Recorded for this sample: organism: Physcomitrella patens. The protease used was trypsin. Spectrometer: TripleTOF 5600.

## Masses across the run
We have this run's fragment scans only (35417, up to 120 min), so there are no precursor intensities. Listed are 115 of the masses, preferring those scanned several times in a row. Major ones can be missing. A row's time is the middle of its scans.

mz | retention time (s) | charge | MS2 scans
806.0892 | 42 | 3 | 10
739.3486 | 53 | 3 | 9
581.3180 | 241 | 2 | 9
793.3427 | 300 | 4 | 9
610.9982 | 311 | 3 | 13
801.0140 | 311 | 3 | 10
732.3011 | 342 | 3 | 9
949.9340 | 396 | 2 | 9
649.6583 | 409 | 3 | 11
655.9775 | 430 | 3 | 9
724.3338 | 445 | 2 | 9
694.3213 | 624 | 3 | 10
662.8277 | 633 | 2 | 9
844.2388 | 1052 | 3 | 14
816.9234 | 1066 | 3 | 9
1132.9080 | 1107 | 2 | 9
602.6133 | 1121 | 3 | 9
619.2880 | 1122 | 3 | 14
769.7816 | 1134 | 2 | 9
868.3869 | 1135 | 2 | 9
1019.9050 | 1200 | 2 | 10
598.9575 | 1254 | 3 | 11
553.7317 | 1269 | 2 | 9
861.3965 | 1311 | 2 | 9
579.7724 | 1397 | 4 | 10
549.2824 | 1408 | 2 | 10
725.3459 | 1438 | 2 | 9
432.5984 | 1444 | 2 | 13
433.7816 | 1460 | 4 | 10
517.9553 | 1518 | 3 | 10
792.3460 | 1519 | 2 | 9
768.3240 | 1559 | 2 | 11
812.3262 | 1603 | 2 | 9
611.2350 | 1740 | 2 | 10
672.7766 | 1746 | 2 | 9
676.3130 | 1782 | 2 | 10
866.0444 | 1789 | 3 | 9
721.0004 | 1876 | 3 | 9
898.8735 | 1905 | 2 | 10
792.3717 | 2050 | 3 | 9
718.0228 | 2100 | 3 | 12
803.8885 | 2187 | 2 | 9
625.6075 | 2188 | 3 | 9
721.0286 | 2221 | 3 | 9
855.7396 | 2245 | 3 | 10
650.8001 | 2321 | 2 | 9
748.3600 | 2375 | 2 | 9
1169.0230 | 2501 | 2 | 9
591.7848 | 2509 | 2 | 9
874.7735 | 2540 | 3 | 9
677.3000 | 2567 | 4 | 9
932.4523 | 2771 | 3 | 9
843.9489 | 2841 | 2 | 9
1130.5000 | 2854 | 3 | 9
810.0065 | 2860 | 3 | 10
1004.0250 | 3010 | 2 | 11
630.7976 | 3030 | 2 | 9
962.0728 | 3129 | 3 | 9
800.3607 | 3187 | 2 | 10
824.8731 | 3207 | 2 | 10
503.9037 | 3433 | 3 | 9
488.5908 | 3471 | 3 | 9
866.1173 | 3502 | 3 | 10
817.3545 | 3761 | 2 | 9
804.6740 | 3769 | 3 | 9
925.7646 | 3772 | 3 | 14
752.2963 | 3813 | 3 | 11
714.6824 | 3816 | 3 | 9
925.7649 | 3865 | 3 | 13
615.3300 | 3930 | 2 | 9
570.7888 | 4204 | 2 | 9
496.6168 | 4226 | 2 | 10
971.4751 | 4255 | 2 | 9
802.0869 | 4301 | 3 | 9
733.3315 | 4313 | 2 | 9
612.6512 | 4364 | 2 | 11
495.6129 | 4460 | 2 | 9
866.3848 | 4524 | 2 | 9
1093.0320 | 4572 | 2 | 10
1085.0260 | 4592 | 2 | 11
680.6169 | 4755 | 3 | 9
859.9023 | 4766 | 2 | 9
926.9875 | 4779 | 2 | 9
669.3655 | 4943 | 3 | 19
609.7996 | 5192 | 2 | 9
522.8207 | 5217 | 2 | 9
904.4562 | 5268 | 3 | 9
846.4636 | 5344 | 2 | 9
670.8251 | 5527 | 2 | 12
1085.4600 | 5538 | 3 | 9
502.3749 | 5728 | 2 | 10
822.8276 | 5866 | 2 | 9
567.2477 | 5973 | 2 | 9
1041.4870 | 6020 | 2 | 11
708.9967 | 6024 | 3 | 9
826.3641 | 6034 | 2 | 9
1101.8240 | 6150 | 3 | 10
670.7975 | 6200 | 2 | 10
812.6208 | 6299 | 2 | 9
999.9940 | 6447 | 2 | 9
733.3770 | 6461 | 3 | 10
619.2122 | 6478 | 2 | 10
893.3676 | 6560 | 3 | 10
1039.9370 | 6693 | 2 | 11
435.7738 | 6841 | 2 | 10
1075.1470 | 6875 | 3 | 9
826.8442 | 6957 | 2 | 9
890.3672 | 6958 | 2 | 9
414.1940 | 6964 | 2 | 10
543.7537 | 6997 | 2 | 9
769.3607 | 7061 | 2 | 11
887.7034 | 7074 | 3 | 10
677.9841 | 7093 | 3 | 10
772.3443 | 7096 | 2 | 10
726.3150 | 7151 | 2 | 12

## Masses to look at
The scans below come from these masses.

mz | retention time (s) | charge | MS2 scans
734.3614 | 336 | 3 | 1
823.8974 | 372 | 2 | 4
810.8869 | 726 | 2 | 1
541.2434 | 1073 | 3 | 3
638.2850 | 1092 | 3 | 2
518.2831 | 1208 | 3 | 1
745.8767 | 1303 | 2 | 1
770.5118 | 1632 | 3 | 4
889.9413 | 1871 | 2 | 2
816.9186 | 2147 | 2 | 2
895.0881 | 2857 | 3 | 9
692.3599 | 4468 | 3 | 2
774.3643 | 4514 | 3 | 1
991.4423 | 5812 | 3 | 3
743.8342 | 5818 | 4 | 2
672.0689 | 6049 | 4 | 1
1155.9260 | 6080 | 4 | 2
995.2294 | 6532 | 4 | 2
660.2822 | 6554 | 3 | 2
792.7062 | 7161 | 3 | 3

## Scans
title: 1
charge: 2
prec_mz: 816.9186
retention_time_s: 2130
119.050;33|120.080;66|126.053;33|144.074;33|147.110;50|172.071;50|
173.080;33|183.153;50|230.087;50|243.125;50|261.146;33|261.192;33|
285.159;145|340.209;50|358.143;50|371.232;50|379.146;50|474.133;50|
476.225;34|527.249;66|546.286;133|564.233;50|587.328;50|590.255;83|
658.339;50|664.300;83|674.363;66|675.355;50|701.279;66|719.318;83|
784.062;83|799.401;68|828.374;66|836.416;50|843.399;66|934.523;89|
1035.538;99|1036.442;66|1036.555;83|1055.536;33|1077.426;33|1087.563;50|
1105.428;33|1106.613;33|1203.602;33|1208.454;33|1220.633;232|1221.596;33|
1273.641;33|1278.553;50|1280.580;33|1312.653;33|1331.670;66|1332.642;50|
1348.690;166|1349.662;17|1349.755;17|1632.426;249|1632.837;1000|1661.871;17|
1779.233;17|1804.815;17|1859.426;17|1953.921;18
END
Possible sequences:
1. NGIQNATFIQGDLNK (good, 90%)
What each peak is:
ion	m/z
imm F	120.080
b2	172.071
b3	285.159
b5	527.249
y5	546.286
y9	1035.538
b10	1087.563
y11-NH3	1203.602
y11	1220.633
y12-NH3	1331.670
y12	1348.690
parent	1632.837

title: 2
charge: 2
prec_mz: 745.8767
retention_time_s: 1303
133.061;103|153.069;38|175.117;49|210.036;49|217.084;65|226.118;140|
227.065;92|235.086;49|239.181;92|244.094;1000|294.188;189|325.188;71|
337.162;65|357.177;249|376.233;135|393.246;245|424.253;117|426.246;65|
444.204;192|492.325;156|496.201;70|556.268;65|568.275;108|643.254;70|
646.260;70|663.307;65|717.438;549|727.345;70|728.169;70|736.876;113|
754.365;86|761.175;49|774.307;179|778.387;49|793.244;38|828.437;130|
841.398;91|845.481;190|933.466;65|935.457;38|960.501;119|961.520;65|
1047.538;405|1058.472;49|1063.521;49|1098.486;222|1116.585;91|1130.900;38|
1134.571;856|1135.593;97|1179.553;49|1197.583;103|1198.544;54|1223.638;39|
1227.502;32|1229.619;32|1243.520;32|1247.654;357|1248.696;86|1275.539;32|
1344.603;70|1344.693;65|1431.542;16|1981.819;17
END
Possible sequences:
1. DQLSSDQPQVVFK (firm, 99%)
What each peak is:
ion	m/z
internal-QP	226.118
b2-NH3	227.065
b2	244.094
b3	357.177
y3	393.246
internal-PQVV	424.253
b4	444.204
y4	492.325
b6	646.260
y6	717.438
parent-H2O(2+)	736.876
b7	774.307
y7	845.481
y8	960.501
y9	1047.538
b10	1098.486
y10-H2O	1116.585
y10	1134.571
b11-H2O	1179.553
b11	1197.583
y11-H2O	1229.619
y11	1247.654

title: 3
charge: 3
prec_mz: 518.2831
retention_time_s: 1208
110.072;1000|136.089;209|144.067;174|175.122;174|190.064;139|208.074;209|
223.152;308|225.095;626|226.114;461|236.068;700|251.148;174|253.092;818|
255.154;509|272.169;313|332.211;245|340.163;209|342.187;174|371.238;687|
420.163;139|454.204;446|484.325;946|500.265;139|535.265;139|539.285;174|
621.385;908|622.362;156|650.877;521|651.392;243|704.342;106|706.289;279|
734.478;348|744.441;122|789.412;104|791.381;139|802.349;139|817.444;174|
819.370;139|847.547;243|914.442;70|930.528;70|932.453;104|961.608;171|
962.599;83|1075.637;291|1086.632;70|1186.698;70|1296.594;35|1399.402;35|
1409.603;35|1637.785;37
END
Possible sequences:
1. DHPQNNLLHIVPR (firm, 99%)
What each peak is:
ion	m/z
imm H	110.072
y1	175.122
a2	225.095
internal-LH	251.148
b2	253.092
y2	272.169
internal-PQN	340.163
y3	371.238
internal-PQNN	454.204
y4	484.325
b9(2+)	535.265
y5	621.385
y11(2+)	650.877
b6	706.289
y6	734.478
a7	791.381
b7-NH3	802.349
b7	819.370
y7	847.547
b8-H2O	914.442
b8	932.453
y8	961.608
y9	1075.637

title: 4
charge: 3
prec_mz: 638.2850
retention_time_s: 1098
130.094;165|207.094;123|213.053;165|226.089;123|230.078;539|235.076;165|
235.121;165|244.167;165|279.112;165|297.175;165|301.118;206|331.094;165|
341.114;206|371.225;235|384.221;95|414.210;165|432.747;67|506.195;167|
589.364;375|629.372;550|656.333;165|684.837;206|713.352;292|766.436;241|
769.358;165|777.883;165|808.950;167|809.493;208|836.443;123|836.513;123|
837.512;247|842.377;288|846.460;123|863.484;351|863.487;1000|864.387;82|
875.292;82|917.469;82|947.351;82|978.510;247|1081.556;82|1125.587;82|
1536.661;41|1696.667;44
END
Possible sequences:
1. NDEEGGDAFDPHGLQVGR (firm, 99%)
What each peak is:
ion	m/z
b2-NH3	213.053
b2	230.078
internal-PH	235.121
b3-H2O	341.114
y6	629.372
y12(2+)	656.333
y13(2+)	684.837
y14(2+)	713.352
y7	766.436
y15-NH3(2+)	769.358
y15(2+)	777.883
y16(2+)	842.377
y8-NH3	846.460
y8	863.484
y9	978.510
y10	1125.587

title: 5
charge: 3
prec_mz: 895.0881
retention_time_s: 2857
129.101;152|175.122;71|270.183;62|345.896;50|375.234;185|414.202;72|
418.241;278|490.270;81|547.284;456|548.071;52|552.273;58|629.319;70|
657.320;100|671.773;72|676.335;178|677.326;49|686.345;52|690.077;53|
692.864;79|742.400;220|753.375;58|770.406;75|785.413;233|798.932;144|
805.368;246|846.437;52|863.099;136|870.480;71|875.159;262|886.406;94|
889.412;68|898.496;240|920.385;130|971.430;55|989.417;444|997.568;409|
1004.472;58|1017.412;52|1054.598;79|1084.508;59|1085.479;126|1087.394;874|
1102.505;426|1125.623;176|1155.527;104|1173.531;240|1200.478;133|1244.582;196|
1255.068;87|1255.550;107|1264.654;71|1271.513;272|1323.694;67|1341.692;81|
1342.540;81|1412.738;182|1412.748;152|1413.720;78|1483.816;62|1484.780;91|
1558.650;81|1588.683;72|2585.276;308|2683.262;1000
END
Possible sequences:
1. KSPTSQGVLVGASEAAIS[+79.9663]DEEGDTVR (firm, 99%)
What each peak is:
ion	m/z
y1	175.122
internal-GVL	270.183
y3	375.234
y4	490.270
y5	547.284
b6	629.319
y12(2+)	671.773
y6	676.335
b7	686.345
b16(2+)	742.400
b8	785.413
b17(2+)	798.932
y7	805.368
parent-NH3(3+)	889.412
b9	898.496
y8	920.385
y9-H3PO4	989.417
b10	997.568
b20(2+)	1004.472
b11	1054.598
y9	1087.394
y10-H3PO4	1102.505
b12	1125.623
y11-H3PO4	1173.531
y10	1200.478
y12-H3PO4	1244.582
b25(2+)	1255.068
y11	1271.513
b14-H2O	1323.694
b14	1341.692
y12	1342.540
b15	1412.738
y14	1558.650
y16-H3PO4	1588.683

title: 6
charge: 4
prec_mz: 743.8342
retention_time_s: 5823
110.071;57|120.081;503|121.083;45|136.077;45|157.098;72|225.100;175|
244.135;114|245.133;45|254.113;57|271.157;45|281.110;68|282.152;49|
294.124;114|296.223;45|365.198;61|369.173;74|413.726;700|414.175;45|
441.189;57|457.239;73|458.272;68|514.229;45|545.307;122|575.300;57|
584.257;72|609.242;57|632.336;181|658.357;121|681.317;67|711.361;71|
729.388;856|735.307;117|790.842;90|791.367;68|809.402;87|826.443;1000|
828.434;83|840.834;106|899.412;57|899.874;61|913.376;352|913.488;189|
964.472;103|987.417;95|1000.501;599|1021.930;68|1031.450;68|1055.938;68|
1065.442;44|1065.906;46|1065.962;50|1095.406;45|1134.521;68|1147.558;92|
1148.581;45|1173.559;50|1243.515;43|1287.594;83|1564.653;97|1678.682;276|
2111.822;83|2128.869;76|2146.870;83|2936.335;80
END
Possible sequences:
1. SHS[+79.9663]FGGGGSAGLHAFNNFFSSPPSSPVSR (tentative, 60%)
2. SHSFGGGGS[+79.9663]AGLHAFNNFFSSPPSSPVSR (speculative, 30%)
Localization is not certain.
What each peak is under the best match:
ion	m/z
imm H	110.071
imm F	120.081
imm F+i	121.083
b2	225.100
b3-H3PO4	294.124
y7(2+)	365.198
y8(2+)	413.726
b10-H3PO4(2+)	414.175
b4-H3PO4	441.189
y9(2+)	457.239
y4	458.272
y5	545.307
b18(3+)	609.242
y6	632.336
y7	729.388
b17-H3PO4(2+)	790.842
y8-NH3	809.402
y8	826.443
b18(2+)	913.376
y9	913.488
y10	1000.501
b20-NH3(2+)	1021.930
b21-NH3(2+)	1065.442
b12	1095.406
b13-H3PO4	1134.521
y11	1147.558
b16	1564.653
b17	1678.682
b21-H2O	2128.869
b21	2146.870

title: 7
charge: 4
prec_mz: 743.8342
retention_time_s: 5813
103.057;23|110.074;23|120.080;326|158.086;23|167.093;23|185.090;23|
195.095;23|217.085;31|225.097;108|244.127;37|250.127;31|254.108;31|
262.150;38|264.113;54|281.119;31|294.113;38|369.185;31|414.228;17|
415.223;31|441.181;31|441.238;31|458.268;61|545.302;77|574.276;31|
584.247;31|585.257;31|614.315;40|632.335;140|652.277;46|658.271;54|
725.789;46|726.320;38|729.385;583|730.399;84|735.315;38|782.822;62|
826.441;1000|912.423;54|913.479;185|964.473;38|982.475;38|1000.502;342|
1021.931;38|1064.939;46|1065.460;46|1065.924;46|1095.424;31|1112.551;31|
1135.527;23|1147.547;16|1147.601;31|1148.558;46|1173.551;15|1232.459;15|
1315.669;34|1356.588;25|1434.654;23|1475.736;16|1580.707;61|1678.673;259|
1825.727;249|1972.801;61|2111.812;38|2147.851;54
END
Possible sequences:
1. SHS[+79.9663]FGGGGSAGLHAFNNFFSSPPSSPVSR (tentative, 55%)
2. SHSFGGGGS[+79.9663]AGLHAFNNFFSSPPSSPVSR (speculative, 35%)
3. S[+79.9663]HSFGGGGSAGLHAFNNFFSSPPSSPVSR (speculative, 5%)
Localization is not certain.
What each peak is under the best match:
ion	m/z
imm H	110.074
imm F	120.080
internal-SP	185.090
b2	225.097
y2	262.150
b4-H3PO4	441.181
y4-NH3	441.238
y4	458.268
y5	545.302
y6-H2O	614.315
y6	632.335
b19(3+)	658.271
b15(2+)	725.789
y7	729.385
b16(2+)	782.822
y8	826.441
y9	913.479
y10	1000.502
b21-H2O(2+)	1064.939
b12	1095.424
b17-H3PO4	1580.707
b17	1678.673
b18	1825.727
b19	1972.801

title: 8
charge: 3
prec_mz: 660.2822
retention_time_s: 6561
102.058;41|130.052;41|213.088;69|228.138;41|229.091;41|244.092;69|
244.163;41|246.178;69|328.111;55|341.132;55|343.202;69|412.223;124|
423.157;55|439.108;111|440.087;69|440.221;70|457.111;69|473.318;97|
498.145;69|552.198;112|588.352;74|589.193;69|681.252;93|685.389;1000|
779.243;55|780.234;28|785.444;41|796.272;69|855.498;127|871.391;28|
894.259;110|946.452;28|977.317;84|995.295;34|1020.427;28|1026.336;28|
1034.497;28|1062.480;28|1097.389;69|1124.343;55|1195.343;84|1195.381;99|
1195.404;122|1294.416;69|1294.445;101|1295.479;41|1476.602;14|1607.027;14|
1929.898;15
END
Possible sequences:
1. HS[+79.9663]ESEEDTEAVPDAGVVK (tentative, 55%)
2. HSES[+79.9663]EEDTEAVPDAGVVK (tentative, 45%)
Localization is not certain.
What each peak is under the best match:
ion	m/z
internal-PD	213.088
internal-DAG	244.092
y2	246.178
b6-H3PO4(2+)	341.132
y7(2+)	343.202
b4-H3PO4	423.157
b8(2+)	498.145
b5-H3PO4	552.198
b10-H2O(2+)	589.193
b6-H3PO4	681.252
y7	685.389
b7-H3PO4	796.272
y9	855.498
b7	894.259
b8	995.295
b10-H3PO4	1097.389
b9	1124.343
b10	1195.381
b11	1294.445

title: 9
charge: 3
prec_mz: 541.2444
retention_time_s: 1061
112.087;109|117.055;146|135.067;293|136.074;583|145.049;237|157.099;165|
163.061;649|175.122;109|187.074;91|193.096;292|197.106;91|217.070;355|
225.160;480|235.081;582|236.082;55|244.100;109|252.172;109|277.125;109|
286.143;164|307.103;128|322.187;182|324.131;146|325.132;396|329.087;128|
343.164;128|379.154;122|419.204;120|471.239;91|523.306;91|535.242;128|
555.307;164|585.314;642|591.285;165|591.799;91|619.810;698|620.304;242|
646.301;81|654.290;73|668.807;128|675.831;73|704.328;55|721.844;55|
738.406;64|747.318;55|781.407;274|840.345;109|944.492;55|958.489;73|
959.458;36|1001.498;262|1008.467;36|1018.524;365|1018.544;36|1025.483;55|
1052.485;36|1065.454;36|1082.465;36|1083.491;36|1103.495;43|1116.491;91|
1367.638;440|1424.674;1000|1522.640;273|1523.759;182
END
Possible sequences:
1. VGEGYGYGRPPS[+79.9663]FR (good, 95%)
What each peak is:
ion	m/z
imm R-NH3	112.087
imm Y	136.074
b2	157.099
y1	175.122
internal-GE	187.074
b3	286.143
y2	322.187
b4	343.164
parent-H2O(3+)	535.242
y5-H3PO4	585.314
y10-H3PO4(2+)	591.285
y11-H3PO4(2+)	619.810
y11(2+)	668.807
y9-H3PO4	1018.524
y9	1116.491
y12-H3PO4	1367.638
y13-H3PO4	1424.674
y13	1522.640

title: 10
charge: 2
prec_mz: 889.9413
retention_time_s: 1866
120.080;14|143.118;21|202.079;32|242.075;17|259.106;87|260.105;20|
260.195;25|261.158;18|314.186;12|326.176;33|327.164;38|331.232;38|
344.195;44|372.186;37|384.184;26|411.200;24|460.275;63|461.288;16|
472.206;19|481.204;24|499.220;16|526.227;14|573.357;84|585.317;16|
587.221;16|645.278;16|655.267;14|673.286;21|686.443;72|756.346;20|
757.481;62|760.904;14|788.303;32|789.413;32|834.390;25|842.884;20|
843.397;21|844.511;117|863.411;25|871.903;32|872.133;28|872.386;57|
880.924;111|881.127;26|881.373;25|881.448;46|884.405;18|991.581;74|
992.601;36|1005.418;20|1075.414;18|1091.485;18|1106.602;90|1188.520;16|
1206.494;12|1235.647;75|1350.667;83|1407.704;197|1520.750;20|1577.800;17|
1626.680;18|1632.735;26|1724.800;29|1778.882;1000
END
Possible sequences:
1. SNGLGDEDFSAIIEALK (firm, 99%)
What each peak is:
ion	m/z
imm F	120.080
b2	202.079
b3-NH3	242.075
b3	259.106
y2	260.195
y3	331.232
b4	372.186
b5-H2O	411.200
y4	460.275
b6-H2O	526.227
y5	573.357
a7	645.278
b7-H2O	655.267
b7	673.286
y6	686.443
y7	757.481
y14(2+)	760.904
b8	788.303
y15(2+)	789.413
y8	844.511
parent-H2O(2+)	880.924
y9	991.581
b11-H2O	1075.414
y10	1106.602
b12-H2O	1188.520
y11	1235.647
y12	1350.667
y13	1407.704
y15	1577.800
parent	1778.882

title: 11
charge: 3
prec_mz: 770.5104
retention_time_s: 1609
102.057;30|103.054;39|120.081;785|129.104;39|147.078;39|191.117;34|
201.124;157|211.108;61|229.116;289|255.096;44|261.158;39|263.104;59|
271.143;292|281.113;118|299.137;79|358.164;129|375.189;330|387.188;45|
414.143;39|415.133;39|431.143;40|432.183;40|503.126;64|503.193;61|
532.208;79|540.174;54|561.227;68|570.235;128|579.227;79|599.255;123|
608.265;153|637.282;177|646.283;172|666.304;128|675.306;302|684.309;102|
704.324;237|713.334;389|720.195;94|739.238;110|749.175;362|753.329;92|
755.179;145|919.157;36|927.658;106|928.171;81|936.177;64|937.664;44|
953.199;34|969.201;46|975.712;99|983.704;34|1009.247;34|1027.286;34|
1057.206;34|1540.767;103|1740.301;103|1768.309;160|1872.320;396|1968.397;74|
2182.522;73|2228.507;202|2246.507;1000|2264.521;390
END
Possible sequences: no confident match

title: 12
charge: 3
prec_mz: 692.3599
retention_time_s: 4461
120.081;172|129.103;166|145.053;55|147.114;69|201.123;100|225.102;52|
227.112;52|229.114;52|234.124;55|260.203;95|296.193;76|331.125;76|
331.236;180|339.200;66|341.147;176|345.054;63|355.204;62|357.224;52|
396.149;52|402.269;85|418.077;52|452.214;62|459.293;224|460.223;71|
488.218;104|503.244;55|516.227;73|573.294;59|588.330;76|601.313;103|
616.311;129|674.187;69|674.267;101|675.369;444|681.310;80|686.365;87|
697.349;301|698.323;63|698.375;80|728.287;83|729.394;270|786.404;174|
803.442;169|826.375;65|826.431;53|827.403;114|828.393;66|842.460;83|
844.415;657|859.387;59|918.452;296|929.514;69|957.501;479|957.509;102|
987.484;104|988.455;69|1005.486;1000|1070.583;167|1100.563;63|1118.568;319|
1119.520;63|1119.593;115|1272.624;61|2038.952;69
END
Possible sequences:
1. DLKPENFLLSDQSEGAALK (firm, 99%)
What each peak is:
ion	m/z
imm F	120.081
y1-H2O	129.103
y1	147.114
a2	201.123
b2	229.114
internal-SDQ	331.125
y3	331.236
b3-H2O	339.200
internal-PEN	341.147
y4	402.269
y5	459.293
y10(2+)	503.244
y6	588.330
y7	675.369
parent-H2O(3+)	686.365
b6	697.349
y8-NH3	786.404
b7-NH3	827.403
b15-H2O(2+)	828.393
b7	844.415
y9	918.452
b8	957.501
y10-H2O	987.484
y10-NH3	988.455
y10	1005.486
b9	1070.583
y11-H2O	1100.563
y11	1118.568
b11	1272.624

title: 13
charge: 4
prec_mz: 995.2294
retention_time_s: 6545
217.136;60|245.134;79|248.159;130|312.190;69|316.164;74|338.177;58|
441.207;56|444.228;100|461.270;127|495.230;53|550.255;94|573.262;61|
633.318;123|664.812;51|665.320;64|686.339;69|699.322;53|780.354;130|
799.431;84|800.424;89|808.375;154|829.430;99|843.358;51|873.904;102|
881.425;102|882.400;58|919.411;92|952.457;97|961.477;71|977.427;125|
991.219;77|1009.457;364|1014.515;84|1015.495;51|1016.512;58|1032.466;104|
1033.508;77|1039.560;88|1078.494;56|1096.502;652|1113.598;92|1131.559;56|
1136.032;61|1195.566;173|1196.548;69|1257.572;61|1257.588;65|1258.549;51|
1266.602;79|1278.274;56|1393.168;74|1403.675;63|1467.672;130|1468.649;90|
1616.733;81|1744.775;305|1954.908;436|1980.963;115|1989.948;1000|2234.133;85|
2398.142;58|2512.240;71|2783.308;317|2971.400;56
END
Possible sequences:
1. HSLPDVHEDQVASAEEPLPFAQISNAVSGATM[+15.9949]GDNVTK (firm, 99%)
What each peak is:
ion	m/z
y2	248.159
b6-H2O(2+)	316.164
b3	338.177
y8(2+)	441.207
y4	461.270
b5	550.255
y6	633.318
b12(2+)	664.812
b12(2+)+i	665.320
b13-H2O(2+)	699.322
y7	780.354
b15(2+)	808.375
y18-H2O(2+)	881.425
y9	952.457
b27(3+)	961.477
y10	1009.457
y11-H2O	1078.494
y11	1096.502
y12-CH4SO	1131.559
y12	1195.566
b11	1257.588
y13	1266.602
y15-CH4SO	1403.675
y15	1467.672
b16	1744.775
b18	1954.908
y22	2234.133
b22	2398.142
b26	2783.308

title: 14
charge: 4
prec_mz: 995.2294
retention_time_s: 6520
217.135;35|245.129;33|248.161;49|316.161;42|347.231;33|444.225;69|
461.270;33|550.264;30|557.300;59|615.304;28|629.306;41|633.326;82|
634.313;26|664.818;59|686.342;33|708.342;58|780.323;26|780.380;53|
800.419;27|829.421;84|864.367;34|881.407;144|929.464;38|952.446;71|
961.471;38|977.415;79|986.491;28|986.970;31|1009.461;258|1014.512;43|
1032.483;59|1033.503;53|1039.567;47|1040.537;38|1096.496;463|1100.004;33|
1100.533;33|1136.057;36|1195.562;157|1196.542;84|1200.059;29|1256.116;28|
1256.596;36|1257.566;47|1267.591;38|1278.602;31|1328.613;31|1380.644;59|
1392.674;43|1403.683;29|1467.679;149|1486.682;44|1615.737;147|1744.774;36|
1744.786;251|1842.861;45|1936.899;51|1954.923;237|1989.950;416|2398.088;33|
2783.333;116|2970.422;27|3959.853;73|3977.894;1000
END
The same precursor as scan 13 and at about the same time. Shared peaks include that scan's y2, y4, y6, y9, y10, y11, y12 and y15.
Possible sequences:
1. HSLPDVHEDQVASAEEPLPFAQISNAVSGATM[+15.9949]GDNVTK (firm, 99%)
What each peak is:
ion	m/z
internal-PF-CO	217.135
internal-PF	245.129
y2	248.161
b6-H2O(2+)	316.161
y3	347.231
internal-PFAQ	444.225
y4	461.270
b5	550.264
y6-H2O	615.304
b11(2+)	629.306
y6	633.326
b12(2+)	664.818
b13(2+)	708.342
y8-NH3	864.367
y8	881.407
y9	952.446
b27(3+)	961.471
y10	1009.461
y11	1096.496
b20(2+)	1100.004
y12	1195.562
b23(2+)	1256.116
b11	1257.566
b12	1328.613
y14	1380.644
y15-CH4SO	1403.683
y15	1467.679
b14	1486.682
b15	1615.737
b16	1744.774
b18-H2O	1936.899
b18	1954.923
b26	2783.333
parent	3977.894

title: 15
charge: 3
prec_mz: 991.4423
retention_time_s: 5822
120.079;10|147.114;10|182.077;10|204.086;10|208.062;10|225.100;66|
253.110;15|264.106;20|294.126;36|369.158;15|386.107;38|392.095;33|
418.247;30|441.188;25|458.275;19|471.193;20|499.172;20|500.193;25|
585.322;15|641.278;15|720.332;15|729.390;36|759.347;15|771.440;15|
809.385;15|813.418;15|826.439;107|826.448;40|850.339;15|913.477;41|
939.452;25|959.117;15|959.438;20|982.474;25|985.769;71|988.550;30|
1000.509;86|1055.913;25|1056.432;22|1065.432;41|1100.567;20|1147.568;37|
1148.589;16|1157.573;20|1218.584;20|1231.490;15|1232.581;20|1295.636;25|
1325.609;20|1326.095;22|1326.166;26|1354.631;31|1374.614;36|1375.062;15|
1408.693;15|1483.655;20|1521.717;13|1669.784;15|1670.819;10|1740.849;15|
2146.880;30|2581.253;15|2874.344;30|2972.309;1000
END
Possible sequences:
1. SHS[+79.9663]FGGGGSAGLHAFNNFFSSPPSSPVSR (fair, 80%)
2. SHSFGGGGS[+79.9663]AGLHAFNNFFSSPPSSPVSR (speculative, 10%)
Localization is not certain.
What each peak is under the best match:
ion	m/z
imm F	120.079
b2	225.100
b3	392.095
b4-H3PO4	441.188
y4	458.275
y7	729.390
y8	826.439
y9	913.477
y17(2+)	939.452
parent-NH3(3+)	985.769
y10	1000.509
b21-NH3(2+)	1065.432
y11	1147.568
y27-H3PO4(2+)	1325.609
y27(2+)	1374.614
y13	1408.693
y15	1669.784
y16	1740.849
b21	2146.880
y26	2581.253
parent	2972.309

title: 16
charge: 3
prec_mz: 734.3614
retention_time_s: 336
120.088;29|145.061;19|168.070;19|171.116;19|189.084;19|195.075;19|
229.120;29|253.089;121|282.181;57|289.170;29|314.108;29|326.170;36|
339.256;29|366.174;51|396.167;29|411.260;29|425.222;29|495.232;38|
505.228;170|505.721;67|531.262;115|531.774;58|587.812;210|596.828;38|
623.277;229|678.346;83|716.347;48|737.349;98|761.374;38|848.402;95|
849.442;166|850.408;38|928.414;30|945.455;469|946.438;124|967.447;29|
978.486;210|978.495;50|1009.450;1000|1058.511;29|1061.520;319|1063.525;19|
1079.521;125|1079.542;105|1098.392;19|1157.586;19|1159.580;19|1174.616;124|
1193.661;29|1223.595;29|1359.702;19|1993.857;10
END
Possible sequences:
1. DHLEQLLETIPSM[+15.9949]FQNNR (good, 90%)
What each peak is:
ion	m/z
b2	253.089
b3	366.174
b7(2+)	425.222
y8(2+)	505.228
y4	531.262
b10-H2O(2+)	587.812
b5	623.277
y7-CH4SO	848.402
b7	849.442
y8-CH4SO	945.455
b8	978.486
y8	1009.450
b9-H2O	1061.520
b9	1079.542
y10-CH4SO	1159.580
b10-H2O	1174.616

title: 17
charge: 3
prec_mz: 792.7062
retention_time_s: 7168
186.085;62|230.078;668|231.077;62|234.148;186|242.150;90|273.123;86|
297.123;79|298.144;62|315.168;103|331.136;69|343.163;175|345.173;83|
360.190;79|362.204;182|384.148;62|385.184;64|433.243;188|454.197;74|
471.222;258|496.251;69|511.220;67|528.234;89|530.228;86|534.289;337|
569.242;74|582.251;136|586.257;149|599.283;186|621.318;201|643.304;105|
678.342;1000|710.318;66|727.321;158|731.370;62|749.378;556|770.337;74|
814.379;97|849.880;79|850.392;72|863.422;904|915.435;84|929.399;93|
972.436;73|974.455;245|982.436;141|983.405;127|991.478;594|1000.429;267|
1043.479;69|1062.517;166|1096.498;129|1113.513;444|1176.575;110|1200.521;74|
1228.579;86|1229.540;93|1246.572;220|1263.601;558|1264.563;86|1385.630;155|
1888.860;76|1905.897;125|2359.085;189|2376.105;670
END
Possible sequences:
1. DNLQGAQSDAISNAQNAGSTAQSK (firm, 99%)
What each peak is:
ion	m/z
b2	230.078
y2	234.148
internal-LQ	242.150
a3	315.168
b3	343.163
y3-NH3	345.173
y3	362.204
internal-QGAQ	385.184
y4	433.243
b4-NH3	454.197
b4	471.222
y10(2+)	496.251
b5-NH3	511.220
b5	528.234
y5	534.289
b6-NH3	582.251
b6	599.283
y6	621.318
y7	678.342
b7-NH3	710.318
y8-H2O	731.370
y8	749.378
b8	814.379
y9	863.422
b9	929.399
a10	972.436
y10-NH3	974.455
b10-H2O	982.436
b10-NH3	983.405
y10	991.478
b10	1000.429
y11	1062.517
b11-NH3	1096.498
b11	1113.513
y12	1176.575
y13-NH3	1246.572
y13	1263.601
b14	1385.630
y20-NH3	1888.860
y20	1905.897
parent	2376.105

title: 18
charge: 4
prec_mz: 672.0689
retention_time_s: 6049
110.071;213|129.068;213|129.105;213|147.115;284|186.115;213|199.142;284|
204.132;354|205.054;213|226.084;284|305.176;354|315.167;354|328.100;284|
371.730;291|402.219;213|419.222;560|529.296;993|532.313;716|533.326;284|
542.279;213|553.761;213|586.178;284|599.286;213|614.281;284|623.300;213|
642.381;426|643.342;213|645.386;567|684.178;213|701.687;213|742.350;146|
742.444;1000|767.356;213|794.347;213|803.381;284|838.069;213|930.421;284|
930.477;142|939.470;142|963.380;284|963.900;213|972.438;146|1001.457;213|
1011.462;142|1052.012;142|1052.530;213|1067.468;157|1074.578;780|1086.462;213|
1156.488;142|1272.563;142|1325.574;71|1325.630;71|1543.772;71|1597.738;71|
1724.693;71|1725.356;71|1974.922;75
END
Possible sequences:
1. S[+79.9663]SSLQPEGKEDHHVSGTSPILNSAK (tentative, 45%)
2. SS[+79.9663]SLQPEGKEDHHVSGTSPILNSAK (speculative, 30%)
3. SSS[+79.9663]LQPEGKEDHHVSGTSPILNSAK (speculative, 15%)
Localization is not certain.
What each peak is under the best match:
ion	m/z
imm H	110.071
y1	147.115
y3	305.176
internal-EGK	315.167
y7(2+)	371.730
y4	419.222
y5	532.313
y6	645.386
y20(3+)	701.687
y7	742.444
y18-NH3(2+)	930.477
b18-NH3(2+)	963.900
y20(2+)	1052.012
y11	1074.578

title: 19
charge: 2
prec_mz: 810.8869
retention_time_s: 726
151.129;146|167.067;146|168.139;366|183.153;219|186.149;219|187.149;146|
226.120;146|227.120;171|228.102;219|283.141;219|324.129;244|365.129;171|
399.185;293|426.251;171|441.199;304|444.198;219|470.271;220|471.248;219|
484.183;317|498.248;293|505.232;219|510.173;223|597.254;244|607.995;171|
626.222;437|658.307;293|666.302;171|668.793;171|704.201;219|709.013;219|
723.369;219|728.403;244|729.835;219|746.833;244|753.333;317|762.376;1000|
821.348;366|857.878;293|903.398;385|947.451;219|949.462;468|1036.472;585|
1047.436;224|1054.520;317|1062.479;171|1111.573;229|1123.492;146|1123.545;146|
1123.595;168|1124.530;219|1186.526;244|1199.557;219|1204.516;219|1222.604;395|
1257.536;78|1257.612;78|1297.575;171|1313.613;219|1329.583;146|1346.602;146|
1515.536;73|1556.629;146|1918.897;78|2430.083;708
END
Possible sequences:
1. GFGHVEFETAEAAQK (good, 90%)
What each peak is:
ion	m/z
b4	399.185
b5	498.248
b8	903.398
y10	1123.545
b11-H2O	1186.526
b11	1204.516
y11	1222.604
b12-H2O	1257.536
b13	1346.602

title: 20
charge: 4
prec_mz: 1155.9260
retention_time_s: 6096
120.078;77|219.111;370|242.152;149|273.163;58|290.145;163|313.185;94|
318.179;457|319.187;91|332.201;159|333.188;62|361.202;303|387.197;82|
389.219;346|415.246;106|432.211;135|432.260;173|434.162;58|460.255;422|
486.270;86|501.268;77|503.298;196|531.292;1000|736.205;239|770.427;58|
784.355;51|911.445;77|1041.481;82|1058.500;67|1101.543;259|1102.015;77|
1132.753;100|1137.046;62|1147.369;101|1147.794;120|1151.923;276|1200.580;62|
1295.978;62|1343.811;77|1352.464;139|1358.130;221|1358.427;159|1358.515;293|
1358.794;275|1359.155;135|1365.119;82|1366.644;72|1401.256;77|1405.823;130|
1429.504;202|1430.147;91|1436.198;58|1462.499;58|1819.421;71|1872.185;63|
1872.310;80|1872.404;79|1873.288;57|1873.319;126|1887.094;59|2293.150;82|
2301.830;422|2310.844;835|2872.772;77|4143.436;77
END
Possible sequences: no confident match

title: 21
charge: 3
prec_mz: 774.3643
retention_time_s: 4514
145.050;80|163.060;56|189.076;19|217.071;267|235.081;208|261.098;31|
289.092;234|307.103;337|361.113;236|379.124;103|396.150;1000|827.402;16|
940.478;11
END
Possible sequences:
1. DRLVNNDLFEEEEEEALEK (tentative, 60%)
What each peak is:
ion	m/z
b7	827.402
b8	940.478

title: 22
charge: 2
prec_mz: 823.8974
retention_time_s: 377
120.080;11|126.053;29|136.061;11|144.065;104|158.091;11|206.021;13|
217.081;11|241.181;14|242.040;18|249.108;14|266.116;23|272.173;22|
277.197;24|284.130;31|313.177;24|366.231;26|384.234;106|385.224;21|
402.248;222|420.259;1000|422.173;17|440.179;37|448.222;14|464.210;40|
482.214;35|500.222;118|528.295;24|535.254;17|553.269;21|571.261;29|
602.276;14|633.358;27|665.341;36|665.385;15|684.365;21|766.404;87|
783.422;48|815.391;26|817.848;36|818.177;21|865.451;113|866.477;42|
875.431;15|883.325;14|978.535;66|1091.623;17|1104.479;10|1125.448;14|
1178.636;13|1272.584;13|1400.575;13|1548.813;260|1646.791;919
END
Possible sequences:
1. S[+79.9663]VDSSLLVTHQQPR (good, 90%)
What each peak is:
ion	m/z
y1-NH3	158.091
y2	272.173
y4	528.295
b6-H3PO4	571.261
y11(2+)	633.358
y5	665.341
b7-H3PO4	684.365
y6	766.404
b8-H3PO4	783.422
parent-NH3(2+)	815.391
y7	865.451
y8	978.535
y9	1091.623
parent	1646.791

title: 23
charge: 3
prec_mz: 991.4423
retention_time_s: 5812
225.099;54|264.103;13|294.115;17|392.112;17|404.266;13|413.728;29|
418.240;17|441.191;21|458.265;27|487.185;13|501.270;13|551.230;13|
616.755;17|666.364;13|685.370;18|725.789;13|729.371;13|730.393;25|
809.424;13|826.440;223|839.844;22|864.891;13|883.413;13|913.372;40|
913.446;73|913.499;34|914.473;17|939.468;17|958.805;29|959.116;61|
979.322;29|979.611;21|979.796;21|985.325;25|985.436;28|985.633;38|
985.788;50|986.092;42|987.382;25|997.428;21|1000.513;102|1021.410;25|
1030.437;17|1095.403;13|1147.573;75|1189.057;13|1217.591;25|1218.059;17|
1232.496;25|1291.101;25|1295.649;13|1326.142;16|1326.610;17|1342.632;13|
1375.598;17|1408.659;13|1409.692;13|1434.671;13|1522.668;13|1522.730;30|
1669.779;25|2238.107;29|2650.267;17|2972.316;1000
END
Possible sequences:
1. SHS[+79.9663]FGGGGSAGLHAFNNFFSSPPSSPVSR (good, 85%)
2. S[+79.9663]HSFGGGGSAGLHAFNNFFSSPPSSPVSR (speculative, 10%)
Localization is not certain.
What each peak is under the best match:
ion	m/z
b2	225.099
b3-H3PO4	294.115
y8(2+)	413.728
b4-H3PO4	441.191
y4	458.265
b13(2+)	616.755
b15(2+)	725.789
y8-NH3	809.424
y8	826.440
b17(2+)	839.844
b18(2+)	913.372
y17(2+)	939.468
parent-H2O(3+)	985.436
y10	1000.513
b20-H2O(2+)	1021.410
b20(2+)	1030.437
y11	1147.573
y24(2+)	1189.057
y25(2+)	1217.591
b13	1232.496
y26(2+)	1291.101
y13	1408.659
y14	1522.730
y15	1669.779
y27-H3PO4	2650.267
parent	2972.316

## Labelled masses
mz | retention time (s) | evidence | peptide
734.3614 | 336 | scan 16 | DHLEQLLETIPSM[+15.9949]FQNNR
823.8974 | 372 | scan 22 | S[+79.9663]VDSSLLVTHQQPR
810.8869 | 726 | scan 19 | GFGHVEFETAEAAQK
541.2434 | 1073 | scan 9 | VGEGYGYGRPPS[+79.9663]FR
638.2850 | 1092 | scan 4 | NDEEGGDAFDPHGLQVGR
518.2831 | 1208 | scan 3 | DHPQNNLLHIVPR
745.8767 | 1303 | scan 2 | DQLSSDQPQVVFK
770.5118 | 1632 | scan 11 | not assigned
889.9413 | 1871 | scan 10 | SNGLGDEDFSAIIEALK
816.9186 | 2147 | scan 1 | NGIQNATFIQGDLNK
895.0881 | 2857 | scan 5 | KSPTSQGVLVGASEAAIS[+79.9663]DEEGDTVR
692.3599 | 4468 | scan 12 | DLKPENFLLSDQSEGAALK
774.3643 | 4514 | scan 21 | DRLVNNDLFEEEEEEALEK (uncertain)
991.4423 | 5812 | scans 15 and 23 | SHS[+79.9663]FGGGGSAGLHAFNNFFSSPPSSPVSR (site uncertain)
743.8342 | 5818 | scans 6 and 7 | SHS[+79.9663]FGGGGSAGLHAFNNFFSSPPSSPVSR (site uncertain)
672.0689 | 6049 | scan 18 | S[+79.9663]SSLQPEGKEDHHVSGTSPILNSAK (site uncertain)
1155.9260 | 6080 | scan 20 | not assigned
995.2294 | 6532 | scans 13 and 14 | HSLPDVHEDQVASAEEPLPFAQISNAVSGATM[+15.9949]GDNVTK
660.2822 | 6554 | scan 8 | HS[+79.9663]ESEEDTEAVPDAGVVK (site uncertain)
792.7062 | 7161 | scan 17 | DNLQGAQSDAISNAQNAGSTAQSK